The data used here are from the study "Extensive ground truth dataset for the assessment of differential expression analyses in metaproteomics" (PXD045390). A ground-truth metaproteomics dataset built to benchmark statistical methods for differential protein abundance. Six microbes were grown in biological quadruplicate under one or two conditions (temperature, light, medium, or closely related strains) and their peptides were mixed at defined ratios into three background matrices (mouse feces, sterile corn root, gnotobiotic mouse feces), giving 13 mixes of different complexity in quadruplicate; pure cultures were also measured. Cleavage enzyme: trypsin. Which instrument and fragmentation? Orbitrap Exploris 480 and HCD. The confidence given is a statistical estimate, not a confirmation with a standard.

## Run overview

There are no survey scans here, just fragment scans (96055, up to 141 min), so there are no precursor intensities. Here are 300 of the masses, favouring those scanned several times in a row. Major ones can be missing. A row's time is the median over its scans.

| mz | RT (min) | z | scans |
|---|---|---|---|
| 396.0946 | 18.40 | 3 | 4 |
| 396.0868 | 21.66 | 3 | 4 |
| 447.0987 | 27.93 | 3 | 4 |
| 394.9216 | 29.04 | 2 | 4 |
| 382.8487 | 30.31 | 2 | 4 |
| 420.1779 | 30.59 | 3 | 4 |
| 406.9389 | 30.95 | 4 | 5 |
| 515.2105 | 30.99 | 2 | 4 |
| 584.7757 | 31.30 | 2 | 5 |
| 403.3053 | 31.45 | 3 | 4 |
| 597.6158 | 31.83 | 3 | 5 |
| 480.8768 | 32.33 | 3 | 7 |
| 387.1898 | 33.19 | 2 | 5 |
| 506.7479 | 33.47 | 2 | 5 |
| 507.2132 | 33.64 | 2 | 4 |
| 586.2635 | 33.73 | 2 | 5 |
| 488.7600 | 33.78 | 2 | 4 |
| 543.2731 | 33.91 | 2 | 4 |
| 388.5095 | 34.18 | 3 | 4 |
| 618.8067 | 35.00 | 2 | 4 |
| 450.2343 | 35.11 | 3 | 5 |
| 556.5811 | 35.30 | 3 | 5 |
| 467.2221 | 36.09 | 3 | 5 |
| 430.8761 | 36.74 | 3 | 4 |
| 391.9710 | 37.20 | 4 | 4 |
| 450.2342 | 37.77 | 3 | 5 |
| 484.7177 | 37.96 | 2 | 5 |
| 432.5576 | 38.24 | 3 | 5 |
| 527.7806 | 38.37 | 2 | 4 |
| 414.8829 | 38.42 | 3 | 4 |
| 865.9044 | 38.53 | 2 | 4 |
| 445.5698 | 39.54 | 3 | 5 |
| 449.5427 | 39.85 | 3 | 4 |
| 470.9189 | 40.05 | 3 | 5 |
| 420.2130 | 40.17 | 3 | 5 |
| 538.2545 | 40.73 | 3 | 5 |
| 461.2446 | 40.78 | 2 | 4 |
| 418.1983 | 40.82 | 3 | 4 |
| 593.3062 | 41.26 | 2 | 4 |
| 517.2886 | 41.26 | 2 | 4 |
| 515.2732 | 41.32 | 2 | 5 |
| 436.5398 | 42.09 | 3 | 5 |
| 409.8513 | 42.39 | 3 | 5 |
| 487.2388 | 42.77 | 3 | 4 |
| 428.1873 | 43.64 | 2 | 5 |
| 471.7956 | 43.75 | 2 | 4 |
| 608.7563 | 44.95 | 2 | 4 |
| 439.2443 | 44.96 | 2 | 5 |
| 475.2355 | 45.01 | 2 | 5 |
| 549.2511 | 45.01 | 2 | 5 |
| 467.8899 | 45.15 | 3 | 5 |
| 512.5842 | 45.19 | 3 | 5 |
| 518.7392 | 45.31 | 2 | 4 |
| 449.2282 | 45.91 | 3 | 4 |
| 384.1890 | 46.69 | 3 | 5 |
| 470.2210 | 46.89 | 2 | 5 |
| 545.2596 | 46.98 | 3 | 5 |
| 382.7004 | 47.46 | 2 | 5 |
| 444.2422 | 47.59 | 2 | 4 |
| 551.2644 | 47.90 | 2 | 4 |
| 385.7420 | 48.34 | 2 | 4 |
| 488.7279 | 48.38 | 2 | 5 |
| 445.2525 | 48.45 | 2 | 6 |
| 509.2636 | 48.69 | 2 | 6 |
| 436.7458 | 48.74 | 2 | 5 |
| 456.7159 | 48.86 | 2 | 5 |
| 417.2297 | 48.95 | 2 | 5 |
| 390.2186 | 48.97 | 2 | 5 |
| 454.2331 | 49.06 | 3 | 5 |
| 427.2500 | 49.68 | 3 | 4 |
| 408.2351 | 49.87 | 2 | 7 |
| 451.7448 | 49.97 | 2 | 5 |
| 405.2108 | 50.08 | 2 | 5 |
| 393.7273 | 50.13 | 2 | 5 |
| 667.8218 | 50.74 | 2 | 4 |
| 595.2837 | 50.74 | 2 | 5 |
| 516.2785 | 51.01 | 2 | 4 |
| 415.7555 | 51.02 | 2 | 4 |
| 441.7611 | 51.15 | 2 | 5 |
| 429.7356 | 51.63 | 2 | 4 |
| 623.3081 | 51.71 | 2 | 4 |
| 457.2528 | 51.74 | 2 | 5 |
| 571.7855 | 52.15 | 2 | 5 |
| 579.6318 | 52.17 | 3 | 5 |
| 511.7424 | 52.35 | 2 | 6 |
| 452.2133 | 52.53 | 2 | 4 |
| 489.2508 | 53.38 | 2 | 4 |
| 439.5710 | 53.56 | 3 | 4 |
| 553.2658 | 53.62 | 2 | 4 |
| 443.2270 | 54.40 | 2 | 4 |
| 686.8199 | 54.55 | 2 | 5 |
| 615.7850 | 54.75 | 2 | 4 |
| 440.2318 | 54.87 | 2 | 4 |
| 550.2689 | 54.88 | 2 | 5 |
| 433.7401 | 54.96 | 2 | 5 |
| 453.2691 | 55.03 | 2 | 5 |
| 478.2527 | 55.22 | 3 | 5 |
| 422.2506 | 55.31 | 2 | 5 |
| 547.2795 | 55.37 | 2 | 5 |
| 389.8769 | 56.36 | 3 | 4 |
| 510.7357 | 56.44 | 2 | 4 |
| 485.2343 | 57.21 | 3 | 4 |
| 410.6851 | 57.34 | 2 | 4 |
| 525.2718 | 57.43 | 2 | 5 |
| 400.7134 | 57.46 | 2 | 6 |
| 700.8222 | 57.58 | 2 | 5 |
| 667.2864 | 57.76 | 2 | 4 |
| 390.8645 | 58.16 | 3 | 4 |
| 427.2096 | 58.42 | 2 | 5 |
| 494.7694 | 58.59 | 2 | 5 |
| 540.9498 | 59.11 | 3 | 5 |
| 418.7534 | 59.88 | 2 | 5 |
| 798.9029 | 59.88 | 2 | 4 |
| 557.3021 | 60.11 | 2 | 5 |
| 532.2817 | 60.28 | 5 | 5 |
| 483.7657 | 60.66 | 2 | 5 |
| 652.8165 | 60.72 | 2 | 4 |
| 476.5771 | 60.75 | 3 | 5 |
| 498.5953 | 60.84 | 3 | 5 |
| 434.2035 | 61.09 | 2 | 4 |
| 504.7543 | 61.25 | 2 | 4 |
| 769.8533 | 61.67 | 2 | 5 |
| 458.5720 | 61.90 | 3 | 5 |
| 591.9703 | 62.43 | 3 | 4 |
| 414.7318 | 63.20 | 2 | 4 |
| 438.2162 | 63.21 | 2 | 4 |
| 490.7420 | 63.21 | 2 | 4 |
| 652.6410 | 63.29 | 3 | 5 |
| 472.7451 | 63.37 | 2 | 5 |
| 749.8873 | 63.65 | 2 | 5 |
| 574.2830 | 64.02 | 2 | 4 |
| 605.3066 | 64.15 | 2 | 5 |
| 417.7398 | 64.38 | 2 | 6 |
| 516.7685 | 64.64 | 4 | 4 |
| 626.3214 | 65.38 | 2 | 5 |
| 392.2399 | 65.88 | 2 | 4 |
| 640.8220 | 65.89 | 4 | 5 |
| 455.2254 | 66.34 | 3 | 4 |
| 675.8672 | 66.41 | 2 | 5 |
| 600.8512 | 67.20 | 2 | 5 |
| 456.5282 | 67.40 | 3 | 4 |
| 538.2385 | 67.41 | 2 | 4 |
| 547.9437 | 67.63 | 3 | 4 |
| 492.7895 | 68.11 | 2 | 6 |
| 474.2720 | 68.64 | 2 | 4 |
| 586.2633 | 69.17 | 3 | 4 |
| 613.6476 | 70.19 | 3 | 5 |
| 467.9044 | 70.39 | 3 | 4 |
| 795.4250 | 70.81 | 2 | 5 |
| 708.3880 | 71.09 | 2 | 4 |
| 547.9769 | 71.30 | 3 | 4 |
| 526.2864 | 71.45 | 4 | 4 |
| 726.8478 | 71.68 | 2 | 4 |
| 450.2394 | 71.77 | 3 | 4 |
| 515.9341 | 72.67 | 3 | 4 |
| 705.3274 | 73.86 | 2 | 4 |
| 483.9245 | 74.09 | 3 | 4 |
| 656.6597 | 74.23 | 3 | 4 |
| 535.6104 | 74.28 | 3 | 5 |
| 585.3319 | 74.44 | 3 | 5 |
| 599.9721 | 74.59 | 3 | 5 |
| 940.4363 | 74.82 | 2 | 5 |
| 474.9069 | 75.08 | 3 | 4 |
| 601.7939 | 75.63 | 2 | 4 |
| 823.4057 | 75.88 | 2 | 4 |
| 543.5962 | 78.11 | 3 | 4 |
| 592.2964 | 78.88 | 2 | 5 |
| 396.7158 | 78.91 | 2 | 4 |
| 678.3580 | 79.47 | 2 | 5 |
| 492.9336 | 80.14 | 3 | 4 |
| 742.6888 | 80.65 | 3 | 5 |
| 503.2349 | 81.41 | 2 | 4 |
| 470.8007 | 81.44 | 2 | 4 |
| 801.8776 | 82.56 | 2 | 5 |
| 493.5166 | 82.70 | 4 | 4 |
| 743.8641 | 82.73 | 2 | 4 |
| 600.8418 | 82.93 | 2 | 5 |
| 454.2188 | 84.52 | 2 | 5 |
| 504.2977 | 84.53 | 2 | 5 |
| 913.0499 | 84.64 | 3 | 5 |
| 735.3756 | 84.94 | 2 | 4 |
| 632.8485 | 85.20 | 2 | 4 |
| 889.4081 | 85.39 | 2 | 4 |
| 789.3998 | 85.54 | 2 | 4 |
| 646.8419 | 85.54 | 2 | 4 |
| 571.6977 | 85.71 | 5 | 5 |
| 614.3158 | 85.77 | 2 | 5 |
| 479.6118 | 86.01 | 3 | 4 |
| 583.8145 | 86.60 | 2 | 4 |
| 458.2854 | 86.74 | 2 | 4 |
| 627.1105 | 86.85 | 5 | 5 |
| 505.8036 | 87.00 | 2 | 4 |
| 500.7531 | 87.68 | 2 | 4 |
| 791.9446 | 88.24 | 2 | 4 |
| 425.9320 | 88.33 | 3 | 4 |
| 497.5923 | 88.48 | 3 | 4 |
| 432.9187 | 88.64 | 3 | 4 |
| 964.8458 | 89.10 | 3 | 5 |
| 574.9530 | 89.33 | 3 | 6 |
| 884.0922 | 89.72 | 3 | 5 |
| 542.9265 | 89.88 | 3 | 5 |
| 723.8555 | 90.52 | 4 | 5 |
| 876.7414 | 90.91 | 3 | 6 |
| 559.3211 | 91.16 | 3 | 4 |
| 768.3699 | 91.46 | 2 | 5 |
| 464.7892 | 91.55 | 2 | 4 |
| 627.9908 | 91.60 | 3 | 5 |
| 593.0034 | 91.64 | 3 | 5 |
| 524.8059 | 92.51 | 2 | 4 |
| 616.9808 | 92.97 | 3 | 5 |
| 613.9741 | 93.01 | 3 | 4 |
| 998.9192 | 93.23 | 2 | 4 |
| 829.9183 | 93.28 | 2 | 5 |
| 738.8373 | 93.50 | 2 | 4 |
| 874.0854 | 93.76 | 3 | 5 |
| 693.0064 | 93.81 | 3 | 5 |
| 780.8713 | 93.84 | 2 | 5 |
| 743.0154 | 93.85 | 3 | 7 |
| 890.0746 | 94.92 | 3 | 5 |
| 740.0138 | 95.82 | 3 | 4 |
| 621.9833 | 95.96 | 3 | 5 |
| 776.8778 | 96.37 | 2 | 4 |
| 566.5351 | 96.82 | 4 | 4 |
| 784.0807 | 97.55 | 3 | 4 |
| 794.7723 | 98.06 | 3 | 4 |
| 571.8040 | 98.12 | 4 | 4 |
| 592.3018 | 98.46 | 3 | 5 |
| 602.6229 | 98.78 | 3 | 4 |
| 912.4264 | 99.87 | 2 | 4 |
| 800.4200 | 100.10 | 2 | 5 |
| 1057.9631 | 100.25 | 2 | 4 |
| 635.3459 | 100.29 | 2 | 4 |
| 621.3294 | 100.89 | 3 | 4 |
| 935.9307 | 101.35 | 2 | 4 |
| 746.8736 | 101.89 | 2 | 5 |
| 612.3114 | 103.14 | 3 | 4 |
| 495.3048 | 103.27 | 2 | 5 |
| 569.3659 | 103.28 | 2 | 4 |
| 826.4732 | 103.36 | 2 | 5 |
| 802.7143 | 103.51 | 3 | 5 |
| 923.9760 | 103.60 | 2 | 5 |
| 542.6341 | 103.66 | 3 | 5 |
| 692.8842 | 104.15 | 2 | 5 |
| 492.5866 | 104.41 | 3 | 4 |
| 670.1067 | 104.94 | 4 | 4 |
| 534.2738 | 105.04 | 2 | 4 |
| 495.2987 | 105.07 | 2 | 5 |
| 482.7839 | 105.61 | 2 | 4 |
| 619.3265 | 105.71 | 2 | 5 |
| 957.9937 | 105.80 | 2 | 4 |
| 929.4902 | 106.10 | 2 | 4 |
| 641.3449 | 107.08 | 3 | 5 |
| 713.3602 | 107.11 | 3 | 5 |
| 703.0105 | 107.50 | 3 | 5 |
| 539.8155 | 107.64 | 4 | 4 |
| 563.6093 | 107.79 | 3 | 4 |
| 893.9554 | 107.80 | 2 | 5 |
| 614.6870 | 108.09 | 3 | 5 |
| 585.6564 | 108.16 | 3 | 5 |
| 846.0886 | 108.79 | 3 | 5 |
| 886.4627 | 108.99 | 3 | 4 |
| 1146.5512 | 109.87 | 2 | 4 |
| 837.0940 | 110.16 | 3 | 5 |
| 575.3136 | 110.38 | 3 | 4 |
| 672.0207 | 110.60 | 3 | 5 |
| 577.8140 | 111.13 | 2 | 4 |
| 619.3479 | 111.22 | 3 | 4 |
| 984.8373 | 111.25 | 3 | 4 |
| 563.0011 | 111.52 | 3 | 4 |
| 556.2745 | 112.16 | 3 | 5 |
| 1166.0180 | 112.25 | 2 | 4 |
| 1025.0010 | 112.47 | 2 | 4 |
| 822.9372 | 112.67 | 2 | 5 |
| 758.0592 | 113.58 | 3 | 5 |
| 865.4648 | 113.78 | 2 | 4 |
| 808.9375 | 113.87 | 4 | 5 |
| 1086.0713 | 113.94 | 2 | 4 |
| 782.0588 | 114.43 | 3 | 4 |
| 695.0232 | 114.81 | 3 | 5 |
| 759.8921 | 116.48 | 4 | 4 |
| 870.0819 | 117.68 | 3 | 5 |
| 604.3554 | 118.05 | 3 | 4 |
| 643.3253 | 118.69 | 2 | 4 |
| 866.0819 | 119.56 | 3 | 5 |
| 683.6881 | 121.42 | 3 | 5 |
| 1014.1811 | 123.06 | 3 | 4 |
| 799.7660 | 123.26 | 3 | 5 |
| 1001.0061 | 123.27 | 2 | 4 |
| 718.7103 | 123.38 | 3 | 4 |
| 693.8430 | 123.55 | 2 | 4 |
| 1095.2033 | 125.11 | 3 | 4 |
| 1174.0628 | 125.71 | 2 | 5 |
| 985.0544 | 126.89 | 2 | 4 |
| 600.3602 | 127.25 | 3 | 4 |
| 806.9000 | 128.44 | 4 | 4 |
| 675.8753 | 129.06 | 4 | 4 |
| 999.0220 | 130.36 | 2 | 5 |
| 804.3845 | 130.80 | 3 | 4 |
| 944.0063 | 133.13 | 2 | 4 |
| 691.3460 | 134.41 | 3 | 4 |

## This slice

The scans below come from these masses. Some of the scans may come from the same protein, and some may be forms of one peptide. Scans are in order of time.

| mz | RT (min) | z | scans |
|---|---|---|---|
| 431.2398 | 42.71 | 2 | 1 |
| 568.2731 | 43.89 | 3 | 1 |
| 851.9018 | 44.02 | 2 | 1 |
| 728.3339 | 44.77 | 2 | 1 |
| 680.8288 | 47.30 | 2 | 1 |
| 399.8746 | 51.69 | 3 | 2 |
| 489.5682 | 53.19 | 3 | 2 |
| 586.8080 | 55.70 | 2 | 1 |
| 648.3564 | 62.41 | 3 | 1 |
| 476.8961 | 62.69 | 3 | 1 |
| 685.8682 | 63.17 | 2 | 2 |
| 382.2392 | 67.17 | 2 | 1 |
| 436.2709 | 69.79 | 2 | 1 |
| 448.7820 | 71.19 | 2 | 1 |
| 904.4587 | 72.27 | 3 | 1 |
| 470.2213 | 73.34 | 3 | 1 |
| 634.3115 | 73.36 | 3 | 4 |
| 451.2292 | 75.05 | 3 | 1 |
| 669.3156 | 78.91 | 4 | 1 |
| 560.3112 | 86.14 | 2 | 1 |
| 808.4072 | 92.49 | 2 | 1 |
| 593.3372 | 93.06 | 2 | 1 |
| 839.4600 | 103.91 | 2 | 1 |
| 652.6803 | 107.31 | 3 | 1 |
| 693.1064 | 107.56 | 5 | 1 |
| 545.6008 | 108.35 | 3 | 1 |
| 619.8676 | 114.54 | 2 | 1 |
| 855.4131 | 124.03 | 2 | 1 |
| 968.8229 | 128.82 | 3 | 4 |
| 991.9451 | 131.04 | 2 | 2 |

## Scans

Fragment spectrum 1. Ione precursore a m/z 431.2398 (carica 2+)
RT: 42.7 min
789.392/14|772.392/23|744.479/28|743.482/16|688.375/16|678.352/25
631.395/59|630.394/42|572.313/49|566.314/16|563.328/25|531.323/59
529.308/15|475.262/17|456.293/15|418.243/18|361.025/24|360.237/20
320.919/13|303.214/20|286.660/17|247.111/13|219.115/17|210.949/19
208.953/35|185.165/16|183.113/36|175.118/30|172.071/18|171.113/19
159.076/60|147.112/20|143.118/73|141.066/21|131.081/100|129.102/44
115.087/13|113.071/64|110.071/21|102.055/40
Best match: unidentified

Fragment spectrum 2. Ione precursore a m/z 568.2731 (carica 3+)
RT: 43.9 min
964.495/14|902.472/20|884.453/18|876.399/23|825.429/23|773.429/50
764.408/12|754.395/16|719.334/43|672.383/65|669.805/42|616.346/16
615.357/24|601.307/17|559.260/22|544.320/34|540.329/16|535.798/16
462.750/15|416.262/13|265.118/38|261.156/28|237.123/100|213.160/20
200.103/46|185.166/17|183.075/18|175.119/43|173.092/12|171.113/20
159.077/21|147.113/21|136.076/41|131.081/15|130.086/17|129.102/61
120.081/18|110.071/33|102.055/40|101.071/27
Best match: AQQAEDSAETGAQQIR (99%)
Protein: GntR family transcriptional regulator (RL3372, Q1MDW8, Rhizobium johnstonii)
Peak annotations:
101.071	imm Q
102.055	imm E
175.119	y1
183.075	b2-NH3
200.103	b2
416.262	y3
544.320	y4
615.357	y5
672.383	y6
773.429	y7
884.453	y8-H2O
902.472	y8

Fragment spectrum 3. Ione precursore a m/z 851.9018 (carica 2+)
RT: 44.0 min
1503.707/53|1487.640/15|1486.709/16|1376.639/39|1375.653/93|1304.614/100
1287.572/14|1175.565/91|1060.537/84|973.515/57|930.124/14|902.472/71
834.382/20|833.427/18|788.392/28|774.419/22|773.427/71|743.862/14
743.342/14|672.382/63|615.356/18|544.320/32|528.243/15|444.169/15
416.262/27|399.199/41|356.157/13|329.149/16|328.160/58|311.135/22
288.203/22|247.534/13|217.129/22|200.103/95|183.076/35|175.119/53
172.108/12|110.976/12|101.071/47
The same neutral mass as scan 2, at another charge and at about the same time. The peaks in common include that scan's b2, y1, y3, y4, y5, y6, y7 and y8.
Best match: AQQAEDSAETGAQQIR (99%)
Protein: GntR family transcriptional regulator (RL3372, Q1MDW8, Rhizobium johnstonii)
Peak annotations:
101.071	imm Q
172.108	a2
175.119	y1
183.076	b2-NH3
200.103	b2
288.203	y2
311.135	b3-NH3
328.160	b3
399.199	b4
416.262	y3
528.243	b5
544.320	y4
615.356	y5
672.382	y6
743.342	y14-H2O^2
773.427	y7
902.472	y8
973.515	y9
1060.537	y10
1175.565	y11
1287.572	y12-NH3
1304.614	y12
1375.653	y13
1503.707	y14

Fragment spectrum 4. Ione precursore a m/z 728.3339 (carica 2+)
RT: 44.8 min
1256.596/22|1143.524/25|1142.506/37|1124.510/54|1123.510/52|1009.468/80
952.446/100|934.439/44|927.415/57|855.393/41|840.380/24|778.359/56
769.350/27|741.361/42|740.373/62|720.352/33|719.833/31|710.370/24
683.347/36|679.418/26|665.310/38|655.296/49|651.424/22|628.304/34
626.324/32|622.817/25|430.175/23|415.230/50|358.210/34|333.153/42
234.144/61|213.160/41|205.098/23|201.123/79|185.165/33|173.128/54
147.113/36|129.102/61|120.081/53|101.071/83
Best match: none found

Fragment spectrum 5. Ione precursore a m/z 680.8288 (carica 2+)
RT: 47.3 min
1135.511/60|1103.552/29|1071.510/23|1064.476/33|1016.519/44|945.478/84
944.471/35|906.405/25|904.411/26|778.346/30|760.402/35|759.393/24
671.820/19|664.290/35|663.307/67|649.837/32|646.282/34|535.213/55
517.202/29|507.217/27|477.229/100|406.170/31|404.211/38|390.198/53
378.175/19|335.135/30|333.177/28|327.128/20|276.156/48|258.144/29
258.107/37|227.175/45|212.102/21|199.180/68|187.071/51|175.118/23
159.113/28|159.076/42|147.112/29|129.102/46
Best match: GEASAGQEEINVR as its M+1 isotope (85%); something unlisted (15%)
Protein: Glutamine synthetase like protein (RL3346, Q1MDZ4, Rhizobium johnstonii)
Peak annotations:
159.076	a2
175.118	y1
187.071	b2
258.107	b3
327.128	b4-H2O
671.820	precursor-NH3^2
759.393	y6
760.402	y6+i
944.471	y8
945.478	y8+i

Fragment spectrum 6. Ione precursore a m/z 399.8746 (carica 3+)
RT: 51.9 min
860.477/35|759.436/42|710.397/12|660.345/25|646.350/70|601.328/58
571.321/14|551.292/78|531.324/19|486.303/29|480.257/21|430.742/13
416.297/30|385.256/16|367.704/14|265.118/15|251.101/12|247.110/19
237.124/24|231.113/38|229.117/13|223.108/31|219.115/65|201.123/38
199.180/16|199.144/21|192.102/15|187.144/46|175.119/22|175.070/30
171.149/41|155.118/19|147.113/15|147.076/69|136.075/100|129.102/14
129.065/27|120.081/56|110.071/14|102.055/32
Best match: SSYTIDDLRK (99%)
Protein: Glutamine synthetase like protein (RL3346, Q1MDZ4, Rhizobium johnstonii)
Peak annotations:
129.102	y1-H2O
136.075	imm Y
147.076	a2
147.113	y1
175.070	b2
416.297	y3
430.742	y7^2
531.324	y4
646.350	y5
759.436	y6
860.477	y7

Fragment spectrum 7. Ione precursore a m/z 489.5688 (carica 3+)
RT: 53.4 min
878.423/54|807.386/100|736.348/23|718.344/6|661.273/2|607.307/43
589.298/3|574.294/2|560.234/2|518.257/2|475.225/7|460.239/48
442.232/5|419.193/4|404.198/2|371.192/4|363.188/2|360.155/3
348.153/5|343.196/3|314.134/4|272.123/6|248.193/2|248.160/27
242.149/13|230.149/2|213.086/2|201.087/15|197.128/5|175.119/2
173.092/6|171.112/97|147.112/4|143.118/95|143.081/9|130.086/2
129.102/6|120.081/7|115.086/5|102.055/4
Best match: no reliable match
Seems to contain ions of: VAAEFPDTK/2 at m/z 489.25, with y1 147.112, b2 171.112, b3 242.149, y2 248.160, y3 363.188, b4 371.192, y4 460.239, b5 518.257, y5 607.307, y6 736.348, y7 807.386, y8 878.423

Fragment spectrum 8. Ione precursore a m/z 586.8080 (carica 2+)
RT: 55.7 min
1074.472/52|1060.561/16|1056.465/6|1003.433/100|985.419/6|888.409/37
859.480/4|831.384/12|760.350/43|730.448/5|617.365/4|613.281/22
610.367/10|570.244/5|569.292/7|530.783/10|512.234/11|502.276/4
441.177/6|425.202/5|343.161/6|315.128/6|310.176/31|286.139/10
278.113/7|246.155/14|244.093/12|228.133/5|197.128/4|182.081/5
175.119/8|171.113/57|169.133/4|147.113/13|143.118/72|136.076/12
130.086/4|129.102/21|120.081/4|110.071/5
Best match: not identified
Seems to contain ions of: VADGAFTSDYK/2 at m/z 587.27, with y1 147.113, b2 171.113, b3 286.139, y2 310.176, b4 343.161, y3 425.202, y4 512.234, y5 613.281, y6 760.350, y7 831.384, y8 888.409, y9 1003.433, y10 1074.472

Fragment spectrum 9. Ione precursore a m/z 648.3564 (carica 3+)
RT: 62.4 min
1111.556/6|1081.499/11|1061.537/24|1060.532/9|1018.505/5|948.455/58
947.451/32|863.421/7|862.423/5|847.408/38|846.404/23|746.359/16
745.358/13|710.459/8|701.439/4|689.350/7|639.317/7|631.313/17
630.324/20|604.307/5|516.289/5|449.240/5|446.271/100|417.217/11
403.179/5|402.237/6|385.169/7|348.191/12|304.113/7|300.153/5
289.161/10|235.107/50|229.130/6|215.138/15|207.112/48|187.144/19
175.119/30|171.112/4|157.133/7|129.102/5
Best match: KVALAQVPTTSGTGSEAGIR (60%); something unlisted (40%)
Protein: Iron-alcohol dehydrogenase (pRL90098, Q1M8Q9, Rhizobium johnstonii), if the peptide is right
Peak annotations:
175.119	y1
300.153	int PTT
446.271	b9-NH3^2
689.350	y7
710.459	b7
Likely also present: SFLTTDNVQGGR/2 at m/z 647.82, with b2 235.107, y3 289.161, b3 348.191, y4 417.217, b4 449.240, y5 516.289, y7 745.358, y8 846.404, y9 947.451, y10 1060.532

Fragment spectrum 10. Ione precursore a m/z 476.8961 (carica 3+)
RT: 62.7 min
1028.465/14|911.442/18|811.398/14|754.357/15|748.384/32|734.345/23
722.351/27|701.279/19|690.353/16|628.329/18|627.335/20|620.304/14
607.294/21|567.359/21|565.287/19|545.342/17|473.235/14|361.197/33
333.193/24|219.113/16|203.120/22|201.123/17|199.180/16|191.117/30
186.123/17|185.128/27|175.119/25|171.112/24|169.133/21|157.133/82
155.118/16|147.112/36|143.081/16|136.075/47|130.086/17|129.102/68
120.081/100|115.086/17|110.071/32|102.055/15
Best match: unknown

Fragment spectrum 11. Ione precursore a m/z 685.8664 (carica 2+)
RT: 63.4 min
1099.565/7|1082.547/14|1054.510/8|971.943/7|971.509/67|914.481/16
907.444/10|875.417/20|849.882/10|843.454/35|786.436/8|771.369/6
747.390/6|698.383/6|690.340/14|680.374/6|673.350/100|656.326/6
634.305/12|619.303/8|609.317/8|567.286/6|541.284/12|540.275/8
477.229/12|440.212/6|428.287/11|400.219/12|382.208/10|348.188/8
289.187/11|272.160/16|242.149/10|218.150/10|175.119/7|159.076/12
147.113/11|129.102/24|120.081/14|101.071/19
Best match: TGLQGAGIPVENSK (99%)
Protein: Glutamine synthetase like protein (RL3346, Q1MDZ4, Rhizobium johnstonii)
Peak annotations:
101.071	imm Q
129.102	y1-H2O
147.113	y1
159.076	b2
242.149	int LQ
272.160	b3
348.188	y3
382.208	b4-H2O
400.219	b4
440.212	b5-NH3
477.229	y4
541.284	y11-H2O^2
567.286	b7-H2O
656.326	y6-NH3
673.350	y6
680.374	b8-H2O
698.383	b8
786.436	y7
843.454	y8
971.509	y10
1082.547	y11-NH3
1099.565	y11
Likely also present: IMVHQPSGGFQGQASDIER/3 at m/z 686.33, with y1 175.119, b5 609.317, y5 619.303, y6 690.340, y8 875.417, b9 907.444, b10 1054.510

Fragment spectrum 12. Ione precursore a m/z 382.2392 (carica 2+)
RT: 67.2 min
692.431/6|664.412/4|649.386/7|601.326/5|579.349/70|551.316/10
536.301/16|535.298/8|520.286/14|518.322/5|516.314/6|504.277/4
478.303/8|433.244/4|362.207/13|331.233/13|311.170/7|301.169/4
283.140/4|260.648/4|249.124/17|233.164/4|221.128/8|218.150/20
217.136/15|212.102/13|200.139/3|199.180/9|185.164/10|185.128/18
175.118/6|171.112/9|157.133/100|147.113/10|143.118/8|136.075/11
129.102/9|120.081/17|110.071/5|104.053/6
Best match: AITFLAK (99%)
Protein: Glutamine synthetase like protein (RL3346, Q1MDZ4, Rhizobium johnstonii)
Peak annotations:
120.081	imm F
129.102	y1-H2O
147.113	y1
157.133	a2
185.128	b2
200.139	y2-H2O
218.150	y2
221.128	int TF-CO
249.124	int TF
331.233	y3
362.207	int ITF
433.244	b4
478.303	y4
579.349	y5
692.431	y6

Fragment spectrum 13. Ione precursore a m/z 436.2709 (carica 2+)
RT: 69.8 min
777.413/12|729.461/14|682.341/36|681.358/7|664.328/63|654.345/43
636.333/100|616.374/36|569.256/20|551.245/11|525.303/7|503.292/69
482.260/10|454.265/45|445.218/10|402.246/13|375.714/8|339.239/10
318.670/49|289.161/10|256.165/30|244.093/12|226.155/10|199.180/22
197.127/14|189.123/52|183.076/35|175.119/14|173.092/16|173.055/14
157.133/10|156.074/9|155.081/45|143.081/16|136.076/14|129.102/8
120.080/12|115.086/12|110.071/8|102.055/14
Best match: AALITLGGR (90%); AALLTLGGR (5%)
The I/L forms fit the peaks equally well.
Protein: Ribokinase (rbsK1, Q1MFN8, Rhizobium johnstonii)
Peak annotations (first sequence):
115.086	a2
143.081	b2
175.119	y1
256.165	b3
289.161	y3
402.246	y4
503.292	y5
616.374	y6
729.461	y7

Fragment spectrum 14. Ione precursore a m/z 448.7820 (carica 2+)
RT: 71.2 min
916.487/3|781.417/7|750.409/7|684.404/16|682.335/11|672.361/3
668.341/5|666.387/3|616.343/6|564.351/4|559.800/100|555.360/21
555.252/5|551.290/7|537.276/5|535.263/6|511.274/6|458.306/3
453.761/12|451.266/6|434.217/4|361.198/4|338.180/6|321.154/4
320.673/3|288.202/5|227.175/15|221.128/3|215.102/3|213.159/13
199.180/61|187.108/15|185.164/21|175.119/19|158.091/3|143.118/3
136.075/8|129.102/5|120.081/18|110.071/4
Best match: LVEPGILR (90%)
Protein: GntR family transcriptional regulator (RL3372, Q1MDW8, Rhizobium johnstonii)
Peak annotations:
158.091	y1-NH3
175.119	y1
185.164	a2
213.159	b2
288.202	y2
458.306	y4
555.360	y5
666.387	y6-H2O
684.404	y6
Likely also present: LLPDRGELLYR/3 at m/z 448.92, with b2 227.175, y2 338.180, y3 451.266, y4 564.351, y6 750.409, b7 781.417

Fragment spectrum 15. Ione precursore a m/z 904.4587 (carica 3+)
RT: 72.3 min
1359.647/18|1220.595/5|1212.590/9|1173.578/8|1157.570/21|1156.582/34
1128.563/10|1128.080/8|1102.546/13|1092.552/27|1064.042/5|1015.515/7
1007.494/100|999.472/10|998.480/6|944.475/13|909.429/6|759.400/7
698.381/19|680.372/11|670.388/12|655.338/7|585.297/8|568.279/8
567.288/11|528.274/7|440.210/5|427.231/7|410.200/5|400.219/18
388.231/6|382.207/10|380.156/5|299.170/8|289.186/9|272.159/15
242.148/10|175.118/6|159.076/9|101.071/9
Relative to scan 11, the neutral mass is about 1340.64 Da heavier. Shared peaks include scan 11's b2, b3, b4 and b8.
Best match: TGLQGAGIPVENSKGEASAGQEEINVR (99%)
Protein: Glutamine synthetase like protein (RL3346, Q1MDZ4, Rhizobium johnstonii)
Peak annotations:
101.071	imm Q
159.076	b2
175.118	y1
242.148	int LQ
272.159	b3
299.170	int GLQ
382.207	b4-H2O
388.231	y3
400.219	b4
440.210	b5-NH3
528.274	b6
567.288	b7-H2O
568.279	b7-NH3
585.297	b7
655.338	int PVENSK
670.388	a8
680.372	b8-H2O
698.381	b8
759.400	y6
909.429	y17^2
944.475	y8
998.480	y9-NH3
1007.494	y19^2
1015.515	y9
1064.042	y20^2
1092.552	y21^2
1102.546	y10
1128.080	y22^2
1156.582	y23^2
1173.578	y11
1220.595	y24^2
1359.647	y13

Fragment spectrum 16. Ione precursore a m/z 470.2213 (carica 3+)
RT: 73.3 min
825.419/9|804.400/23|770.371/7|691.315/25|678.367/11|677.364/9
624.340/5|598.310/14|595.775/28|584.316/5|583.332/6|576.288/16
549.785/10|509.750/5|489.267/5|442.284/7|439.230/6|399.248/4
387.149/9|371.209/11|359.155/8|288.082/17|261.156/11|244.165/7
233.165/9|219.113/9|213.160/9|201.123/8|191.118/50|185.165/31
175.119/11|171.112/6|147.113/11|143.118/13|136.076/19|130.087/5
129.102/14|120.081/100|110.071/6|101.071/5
Best match: AFGDDVIDHYTR (99%)
Protein: Glutamine synthetase like protein (RL3346, Q1MDZ4, Rhizobium johnstonii)
Peak annotations:
110.071	imm H
120.081	imm F
136.076	imm Y
175.119	y1
185.165	int VI-CO
191.118	a2
213.160	int VI
219.113	b2
288.082	int GDD
387.149	int GDDV
439.230	y3
509.750	y8^2
576.288	y4
595.775	y10^2
691.315	y5
804.400	y6

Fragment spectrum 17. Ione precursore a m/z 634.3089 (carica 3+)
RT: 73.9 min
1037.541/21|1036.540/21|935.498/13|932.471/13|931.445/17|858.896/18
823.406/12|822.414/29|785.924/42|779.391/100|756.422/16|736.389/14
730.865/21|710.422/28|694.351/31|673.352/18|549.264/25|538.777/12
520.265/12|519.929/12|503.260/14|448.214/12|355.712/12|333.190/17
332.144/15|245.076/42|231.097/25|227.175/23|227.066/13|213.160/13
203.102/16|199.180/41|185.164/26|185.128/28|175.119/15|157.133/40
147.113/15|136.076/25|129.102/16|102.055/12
Best match: EDVPDDVVAAYQGNRPR (90%)
Protein: NADP-dependent malate dehydrogenase (Decarboxylating) (tme, Q1MMA4, Rhizobium johnstonii)
Peak annotations:
102.055	a1
136.076	imm Y
175.119	y1
227.066	b2-H2O
245.076	b2
519.929	y14^3
520.265	y14^3+i
673.352	y12^2
730.865	y13^2
779.391	y14^2
Likely also present: TETLQFVDTGR/2 at m/z 633.82, with b2 231.097, b3 332.144, y3 333.190, y4 448.214, y6 694.351, y7 822.414, y8 935.498, y9 1036.540

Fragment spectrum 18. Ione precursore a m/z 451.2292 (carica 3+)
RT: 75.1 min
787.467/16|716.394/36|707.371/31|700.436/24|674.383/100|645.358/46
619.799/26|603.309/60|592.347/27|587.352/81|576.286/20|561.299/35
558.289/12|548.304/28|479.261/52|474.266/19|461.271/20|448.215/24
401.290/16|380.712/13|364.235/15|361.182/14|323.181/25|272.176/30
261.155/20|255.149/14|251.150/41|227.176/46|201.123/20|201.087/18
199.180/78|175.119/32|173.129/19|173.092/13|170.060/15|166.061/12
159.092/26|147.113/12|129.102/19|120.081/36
Best match: LSFEDFQPGRR (70%); something unlisted (30%)
Protein: MaoC family protein (RL3481, Q1MDK8, Rhizobium johnstonii), if the peptide is right
Peak annotations:
120.081	imm F
173.129	a2
175.119	y1
201.123	b2
380.712	y6^2
576.286	y9^2
619.799	y10^2
Likely also present: WLELGER/2 at m/z 451.74, with y3 361.182, y4 474.266, y5 603.309, y6 716.394

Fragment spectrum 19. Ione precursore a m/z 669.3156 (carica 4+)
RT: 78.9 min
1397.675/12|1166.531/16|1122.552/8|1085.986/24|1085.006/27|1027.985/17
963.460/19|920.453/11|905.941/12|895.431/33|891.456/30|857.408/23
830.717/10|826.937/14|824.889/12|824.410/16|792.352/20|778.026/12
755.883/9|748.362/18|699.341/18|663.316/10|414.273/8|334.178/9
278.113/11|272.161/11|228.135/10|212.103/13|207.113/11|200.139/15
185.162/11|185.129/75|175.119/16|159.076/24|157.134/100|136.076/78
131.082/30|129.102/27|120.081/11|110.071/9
Best match: LASAYNEDYHIFQTTKEEEVMR (99%)
Protein: Glutamine synthetase like protein (RL3346, Q1MDZ4, Rhizobium johnstonii)
Peak annotations:
110.071	imm H
120.081	imm F
131.082	int AS-CO
136.076	imm Y
157.134	a2
159.076	int AS
175.119	y1
185.129	b2
272.161	b3
278.113	int YN
663.316	y5
699.341	y11^2
755.883	y12^2
778.026	y18^3
792.352	y6
824.410	y13^2
830.717	y20^3
905.941	y14^2
920.453	y7
963.460	y15^2
1027.985	y16^2
1085.006	y17^2
1122.552	y9
1166.531	y18^2
1397.675	y11

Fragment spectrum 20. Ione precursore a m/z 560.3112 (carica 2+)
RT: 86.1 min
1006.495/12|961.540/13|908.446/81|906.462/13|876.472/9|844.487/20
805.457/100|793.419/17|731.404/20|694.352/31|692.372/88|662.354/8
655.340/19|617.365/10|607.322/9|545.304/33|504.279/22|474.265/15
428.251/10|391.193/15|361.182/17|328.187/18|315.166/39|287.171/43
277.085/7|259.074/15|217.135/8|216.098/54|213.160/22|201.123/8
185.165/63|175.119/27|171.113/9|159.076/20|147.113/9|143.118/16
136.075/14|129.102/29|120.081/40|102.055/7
Best match: TGGVIFAIGER (99%)
Protein: YCII-related domain-containing protein (RL4071, Q1MBX3, Rhizobium johnstonii)
Peak annotations:
102.055	imm E
120.081	imm F
143.118	int IG-CO
159.076	b2
171.113	int IG
175.119	y1
185.165	int VI-CO
213.160	int VI
216.098	b3
287.171	a4
315.166	b4
361.182	y3
428.251	b5
474.265	y4
545.304	y5
692.372	y6
805.457	y7
961.540	y9
Likely also present: EM[Oxidation]LNILSER/2 at m/z 560.79, with b2 277.085, y3 391.193, y4 504.279, y5 617.365, y6 731.404, y7 844.487

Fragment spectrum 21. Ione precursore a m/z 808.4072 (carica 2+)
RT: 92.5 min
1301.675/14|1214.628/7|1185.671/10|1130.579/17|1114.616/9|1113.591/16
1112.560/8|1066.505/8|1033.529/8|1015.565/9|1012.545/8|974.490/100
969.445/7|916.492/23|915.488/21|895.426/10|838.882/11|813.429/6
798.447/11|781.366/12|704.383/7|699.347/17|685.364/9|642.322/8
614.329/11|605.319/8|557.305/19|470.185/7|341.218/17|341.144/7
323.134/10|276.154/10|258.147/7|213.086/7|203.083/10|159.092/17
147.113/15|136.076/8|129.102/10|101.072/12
Best match: LGWEGVPQSLESGTR (60%); something unlisted (40%)
Protein: N-acetyltransferase domain-containing protein (RL0345, Q1MMG7, Rhizobium johnstonii), if the peptide is right
Peak annotations:
101.072	imm Q
159.092	imm W
614.329	a6
642.322	b6
974.490	y9
1112.560	y11-H2O
1130.579	y11

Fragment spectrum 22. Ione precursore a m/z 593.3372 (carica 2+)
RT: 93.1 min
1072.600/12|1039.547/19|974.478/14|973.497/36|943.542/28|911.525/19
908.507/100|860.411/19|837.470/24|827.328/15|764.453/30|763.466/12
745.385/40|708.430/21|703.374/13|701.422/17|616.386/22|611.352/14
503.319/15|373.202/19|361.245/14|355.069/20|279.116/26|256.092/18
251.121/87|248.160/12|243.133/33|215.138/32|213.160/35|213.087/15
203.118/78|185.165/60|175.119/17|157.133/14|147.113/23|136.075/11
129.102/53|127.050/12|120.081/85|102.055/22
Best match: IEEIEALLQK (99%)
Protein: Ribokinase (rbsK1, Q1MFN8, Rhizobium johnstonii)
Peak annotations:
102.055	imm E
129.102	y1-H2O
147.113	y1
215.138	a2
243.133	b2
701.422	y6
911.525	b8
943.542	y8
1039.547	b9
1072.600	y9
Likely also present: FMAEAYILTK/2 at m/z 593.81, with y2 248.160, b2 279.116, y3 361.245, y6 708.430, y7 837.470, y8 908.507

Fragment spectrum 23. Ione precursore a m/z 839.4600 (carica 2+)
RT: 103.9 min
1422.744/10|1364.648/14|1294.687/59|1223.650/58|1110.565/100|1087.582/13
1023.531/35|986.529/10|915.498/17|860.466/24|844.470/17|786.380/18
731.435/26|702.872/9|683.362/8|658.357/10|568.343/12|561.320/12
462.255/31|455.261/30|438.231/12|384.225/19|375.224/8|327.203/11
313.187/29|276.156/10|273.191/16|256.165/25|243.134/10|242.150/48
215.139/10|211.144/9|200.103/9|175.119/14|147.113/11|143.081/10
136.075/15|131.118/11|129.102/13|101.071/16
Best match: AALQALSYEGLVSVEK (99%)
Protein: GntR family transcriptional regulator (RL3372, Q1MDW8, Rhizobium johnstonii)
Peak annotations:
101.071	imm Q
129.102	y1-H2O
136.075	imm Y
143.081	b2
147.113	y1
200.103	int QA
242.150	int LQ
256.165	b3
276.156	y2
313.187	int ALQ
375.224	y3
384.225	b4
438.231	b5-NH3
455.261	b5
462.255	y4
561.320	y5
568.343	b6
702.872	y13-H2O^2
731.435	y7
860.466	y8
1023.531	y9
1110.565	y10
1223.650	y11
1294.687	y12
1422.744	y13

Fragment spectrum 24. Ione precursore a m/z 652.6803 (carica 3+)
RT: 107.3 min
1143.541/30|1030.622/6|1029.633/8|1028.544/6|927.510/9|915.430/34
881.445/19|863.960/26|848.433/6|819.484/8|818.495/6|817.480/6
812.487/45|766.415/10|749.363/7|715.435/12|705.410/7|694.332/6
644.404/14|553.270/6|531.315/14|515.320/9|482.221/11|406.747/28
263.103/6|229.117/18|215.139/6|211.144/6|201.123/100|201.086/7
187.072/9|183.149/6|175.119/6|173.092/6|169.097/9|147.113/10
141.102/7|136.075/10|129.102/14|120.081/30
Best match: DIGGRPVADFDPAIAEALK as its M+1 isotope (99%)
Protein: Hydrolase (RL1500, Q1MJ65, Rhizobium johnstonii)
Peak annotations:
120.081	imm F
129.102	y1-H2O
141.102	int PA-CO
147.113	y1
169.097	int PA
173.092	int AE-CO
187.072	int AD
201.086	int AE
201.123	a2
229.117	b2
263.103	int DF
406.747	y8^2
531.315	y5
644.404	y6
715.435	y7
766.415	b8
812.487	y8
863.960	y17^2
881.445	b9
927.510	y9
1143.541	b11

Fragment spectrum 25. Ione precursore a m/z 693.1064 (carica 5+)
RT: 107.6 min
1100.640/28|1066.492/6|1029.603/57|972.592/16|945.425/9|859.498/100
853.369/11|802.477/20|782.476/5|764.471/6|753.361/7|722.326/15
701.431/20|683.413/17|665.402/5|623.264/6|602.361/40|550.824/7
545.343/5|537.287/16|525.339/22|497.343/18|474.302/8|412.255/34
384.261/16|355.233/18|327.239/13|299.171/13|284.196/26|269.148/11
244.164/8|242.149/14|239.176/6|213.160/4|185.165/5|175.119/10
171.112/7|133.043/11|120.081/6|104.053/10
Best match: not identified
Seems to contain ions of: IGIAGLGTVGASLVR/2 at m/z 692.42, with b2 171.112, y1 175.119, b3 284.196, b4 355.233, b5 412.255, y4 474.302, b6 525.339, y5 545.343, y6 602.361, b8 683.413, y7 701.431, b9 782.476, y8 802.477, y9 859.498, y11 1029.603, y12 1100.640

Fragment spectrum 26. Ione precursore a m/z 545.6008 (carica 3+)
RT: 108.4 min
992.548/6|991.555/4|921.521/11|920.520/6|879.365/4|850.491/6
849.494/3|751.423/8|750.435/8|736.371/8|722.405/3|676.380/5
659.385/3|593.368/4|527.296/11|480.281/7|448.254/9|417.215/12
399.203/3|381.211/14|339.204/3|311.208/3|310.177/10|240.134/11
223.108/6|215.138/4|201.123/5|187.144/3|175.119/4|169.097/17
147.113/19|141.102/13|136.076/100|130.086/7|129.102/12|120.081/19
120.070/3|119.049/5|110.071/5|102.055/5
Best match: FIDATKADM[Oxidation]FFANK (45%); something unlisted (55%)
Protein: AAA family ATPase (GAN91_19685, A0A6I0T9D6, Bacteroides thetaiotaomicron), if the peptide is right
Peak annotations:
120.081	imm F
129.102	y1-H2O
130.086	y1-NH3
147.113	y1
240.134	y4^2
676.380	b6

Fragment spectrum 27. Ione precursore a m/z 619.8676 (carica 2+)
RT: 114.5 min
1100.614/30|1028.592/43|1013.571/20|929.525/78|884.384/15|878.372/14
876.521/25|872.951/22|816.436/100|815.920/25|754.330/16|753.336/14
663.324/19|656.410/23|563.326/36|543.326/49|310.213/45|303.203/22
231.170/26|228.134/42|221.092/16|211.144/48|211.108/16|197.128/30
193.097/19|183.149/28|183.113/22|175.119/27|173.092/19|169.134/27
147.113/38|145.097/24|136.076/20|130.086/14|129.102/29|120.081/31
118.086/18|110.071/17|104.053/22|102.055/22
Best match: LPVIC[Carbamidomethyl]LPGLTR (50%); LPVLC[Carbamidomethyl]LPGLTR (50%)
The I/L forms fit the peaks equally well.
Protein: Hydrolase (RL1500, Q1MJ65, Rhizobium johnstonii)
Peak annotations (first sequence):
169.134	int PV-CO
175.119	y1
183.149	a2
197.128	int PV
211.144	b2
310.213	b3
543.326	y5
563.326	y10^2
656.410	y6
816.436	y7
929.525	y8
1028.592	y9
Likely also present: INSENSLSHFEALLGVK/3 at m/z 619.99, with y1 147.113, b2 228.134, y3 303.203, y8 876.521, y9 1013.571, y10 1100.614

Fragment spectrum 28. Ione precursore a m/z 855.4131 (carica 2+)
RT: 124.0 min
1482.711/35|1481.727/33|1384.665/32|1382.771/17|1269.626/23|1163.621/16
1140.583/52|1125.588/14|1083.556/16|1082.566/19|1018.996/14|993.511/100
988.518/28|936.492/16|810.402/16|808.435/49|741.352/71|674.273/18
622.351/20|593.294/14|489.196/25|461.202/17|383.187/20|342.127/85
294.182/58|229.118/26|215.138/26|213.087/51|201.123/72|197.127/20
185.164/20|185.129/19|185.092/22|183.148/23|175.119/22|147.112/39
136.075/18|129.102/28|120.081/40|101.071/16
Best match: DLPDEFGQWNTIFK (99%)
Protein: Insertion sequence related protein (pRL70106, Q1M9S2, Rhizobium johnstonii)
Peak annotations:
101.071	imm Q
120.081	imm F
129.102	y1-H2O
147.112	y1
185.092	int PD-CO
197.127	int TI-H2O
201.123	a2
213.087	int PD
215.138	int TI
229.118	b2
294.182	y2
342.127	int PDE
489.196	int PDEF
622.351	y5
674.273	int PDEFGQ
741.352	y12^2
808.435	y6
936.492	y7
993.511	y8
1140.583	y9
1269.626	y10
1384.665	y11

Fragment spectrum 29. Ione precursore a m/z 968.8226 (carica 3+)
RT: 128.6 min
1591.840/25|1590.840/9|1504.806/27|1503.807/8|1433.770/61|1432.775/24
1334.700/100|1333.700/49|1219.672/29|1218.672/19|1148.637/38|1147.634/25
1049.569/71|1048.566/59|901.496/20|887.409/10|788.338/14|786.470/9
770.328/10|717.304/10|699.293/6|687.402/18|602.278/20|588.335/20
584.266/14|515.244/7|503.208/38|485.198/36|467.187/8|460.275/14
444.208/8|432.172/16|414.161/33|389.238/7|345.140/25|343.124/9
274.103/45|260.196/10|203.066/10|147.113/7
Best match: unknown
Seems to contain ions of: SDAASAVDAVFDVVQAELK/2 at m/z 967.99, with y1 147.113, b2 203.066, y2 260.196, b3 274.103, b4 345.140, y3 389.238, b5 432.172, y4 460.275, b6 503.208, y5 588.335, b7 602.278, y6 687.402, b8 717.304, y7 786.470, b9 788.338, b10 887.409, y8 901.496, y9 1048.566, y10 1147.634, y11 1218.672, y12 1333.700, y13 1432.775, y14 1503.807, y15 1590.840

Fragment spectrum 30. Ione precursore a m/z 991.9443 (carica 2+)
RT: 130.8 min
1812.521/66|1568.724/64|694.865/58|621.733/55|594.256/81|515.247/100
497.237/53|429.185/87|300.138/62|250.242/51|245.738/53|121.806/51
Best match: GLGDATPDFPAM[Oxidation]LSPMAEF (60%); something unlisted (40%)
Protein: N-acetyltransferase domain-containing protein (RL0345, Q1MMG7, Rhizobium johnstonii), if the peptide is right
Peak annotations:
300.138	int PMA
497.237	b6-H2O
515.247	b6
594.256	y5

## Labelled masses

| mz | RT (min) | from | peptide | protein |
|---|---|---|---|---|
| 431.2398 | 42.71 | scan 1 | unknown | - |
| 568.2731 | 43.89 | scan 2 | AQQAEDSAETGAQQIR | GntR family transcriptional regulator (Q1MDW8) |
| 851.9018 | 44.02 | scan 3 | AQQAEDSAETGAQQIR | GntR family transcriptional regulator (Q1MDW8) |
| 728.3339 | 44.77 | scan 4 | unknown | - |
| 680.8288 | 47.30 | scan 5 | GEASAGQEEINVR as its M+1 isotope | Glutamine synthetase like protein (Q1MDZ4) |
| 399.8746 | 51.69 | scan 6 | SSYTIDDLRK | Glutamine synthetase like protein (Q1MDZ4) |
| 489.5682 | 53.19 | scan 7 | unknown | - |
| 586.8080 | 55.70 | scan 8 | unknown | - |
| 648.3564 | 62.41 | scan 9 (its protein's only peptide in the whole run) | KVALAQVPTTSGTGSEAGIR (uncertain) | Iron-alcohol dehydrogenase (Q1M8Q9), if the peptide is right (rests on one peptide) |
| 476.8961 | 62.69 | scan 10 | unknown | - |
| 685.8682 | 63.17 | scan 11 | TGLQGAGIPVENSK | Glutamine synthetase like protein (Q1MDZ4) |
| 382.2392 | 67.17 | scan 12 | AITFLAK | Glutamine synthetase like protein (Q1MDZ4) |
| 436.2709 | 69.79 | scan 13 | AALITLGGR | rbsK1 |
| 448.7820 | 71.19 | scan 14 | LVEPGILR | GntR family transcriptional regulator (Q1MDW8) |
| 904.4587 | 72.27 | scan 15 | TGLQGAGIPVENSKGEASAGQEEINVR | Glutamine synthetase like protein (Q1MDZ4) |
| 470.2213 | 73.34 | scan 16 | AFGDDVIDHYTR | Glutamine synthetase like protein (Q1MDZ4) |
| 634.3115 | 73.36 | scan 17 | EDVPDDVVAAYQGNRPR | tme |
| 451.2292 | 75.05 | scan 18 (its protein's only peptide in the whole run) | LSFEDFQPGRR (uncertain) | MaoC family protein (Q1MDK8), if the peptide is right (rests on one peptide) |
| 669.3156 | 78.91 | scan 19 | LASAYNEDYHIFQTTKEEEVMR | Glutamine synthetase like protein (Q1MDZ4) |
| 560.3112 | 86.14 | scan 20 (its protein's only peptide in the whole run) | TGGVIFAIGER | YCII-related domain-containing protein (Q1MBX3) (rests on one peptide) |
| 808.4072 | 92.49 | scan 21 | LGWEGVPQSLESGTR (uncertain) | N-acetyltransferase domain-containing protein (Q1MMG7), if the peptide is right |
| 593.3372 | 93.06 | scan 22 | IEEIEALLQK | rbsK1 |
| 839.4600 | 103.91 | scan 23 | AALQALSYEGLVSVEK | GntR family transcriptional regulator (Q1MDW8) |
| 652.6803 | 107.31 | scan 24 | DIGGRPVADFDPAIAEALK as its M+1 isotope | Hydrolase (Q1MJ65) |
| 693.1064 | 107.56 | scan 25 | unknown | - |
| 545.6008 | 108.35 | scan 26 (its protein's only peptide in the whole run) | FIDATKADM[Oxidation]FFANK (only a guess) | AAA family ATPase (A0A6I0T9D6), if the peptide is right (rests on one peptide) |
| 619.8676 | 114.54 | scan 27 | LPVIC[Carbamidomethyl]LPGLTR (I or L uncertain) | Hydrolase (Q1MJ65) |
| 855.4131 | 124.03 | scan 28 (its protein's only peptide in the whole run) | DLPDEFGQWNTIFK | Insertion sequence related protein (Q1M9S2) (rests on one peptide) |
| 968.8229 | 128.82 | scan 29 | unknown | - |
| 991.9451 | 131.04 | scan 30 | GLGDATPDFPAM[Oxidation]LSPMAEF (uncertain) | N-acetyltransferase domain-containing protein (Q1MMG7), if the peptide is right |

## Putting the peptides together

- Scans 2, 3, 14 and 23: 3 peptides of GntR family transcriptional regulator (RL3372, Q1MDW8, Rhizobium johnstonii). These scans cover residues 7-22, 58-73 and 96-103 of its 236 residues.
- Scans 5, 6, 11, 12, 15, 16 and 19: 7 peptides of Glutamine synthetase like protein (RL3346, Q1MDZ4, Rhizobium johnstonii). These scans cover residues 2-11, 165-186, 190-216, 244-250 and 418-429 of its 454 residues.
- Scans 13 and 22: 2 peptides of Ribokinase (rbsK1, Q1MFN8, Rhizobium johnstonii). These scans cover residues 217-225 and 297-306 of its 310 residues.
- Scans 24 and 27: 2 peptides of Hydrolase (RL1500, Q1MJ65, Rhizobium johnstonii). These scans cover residues 36-46 and 198-216 of its 296 residues.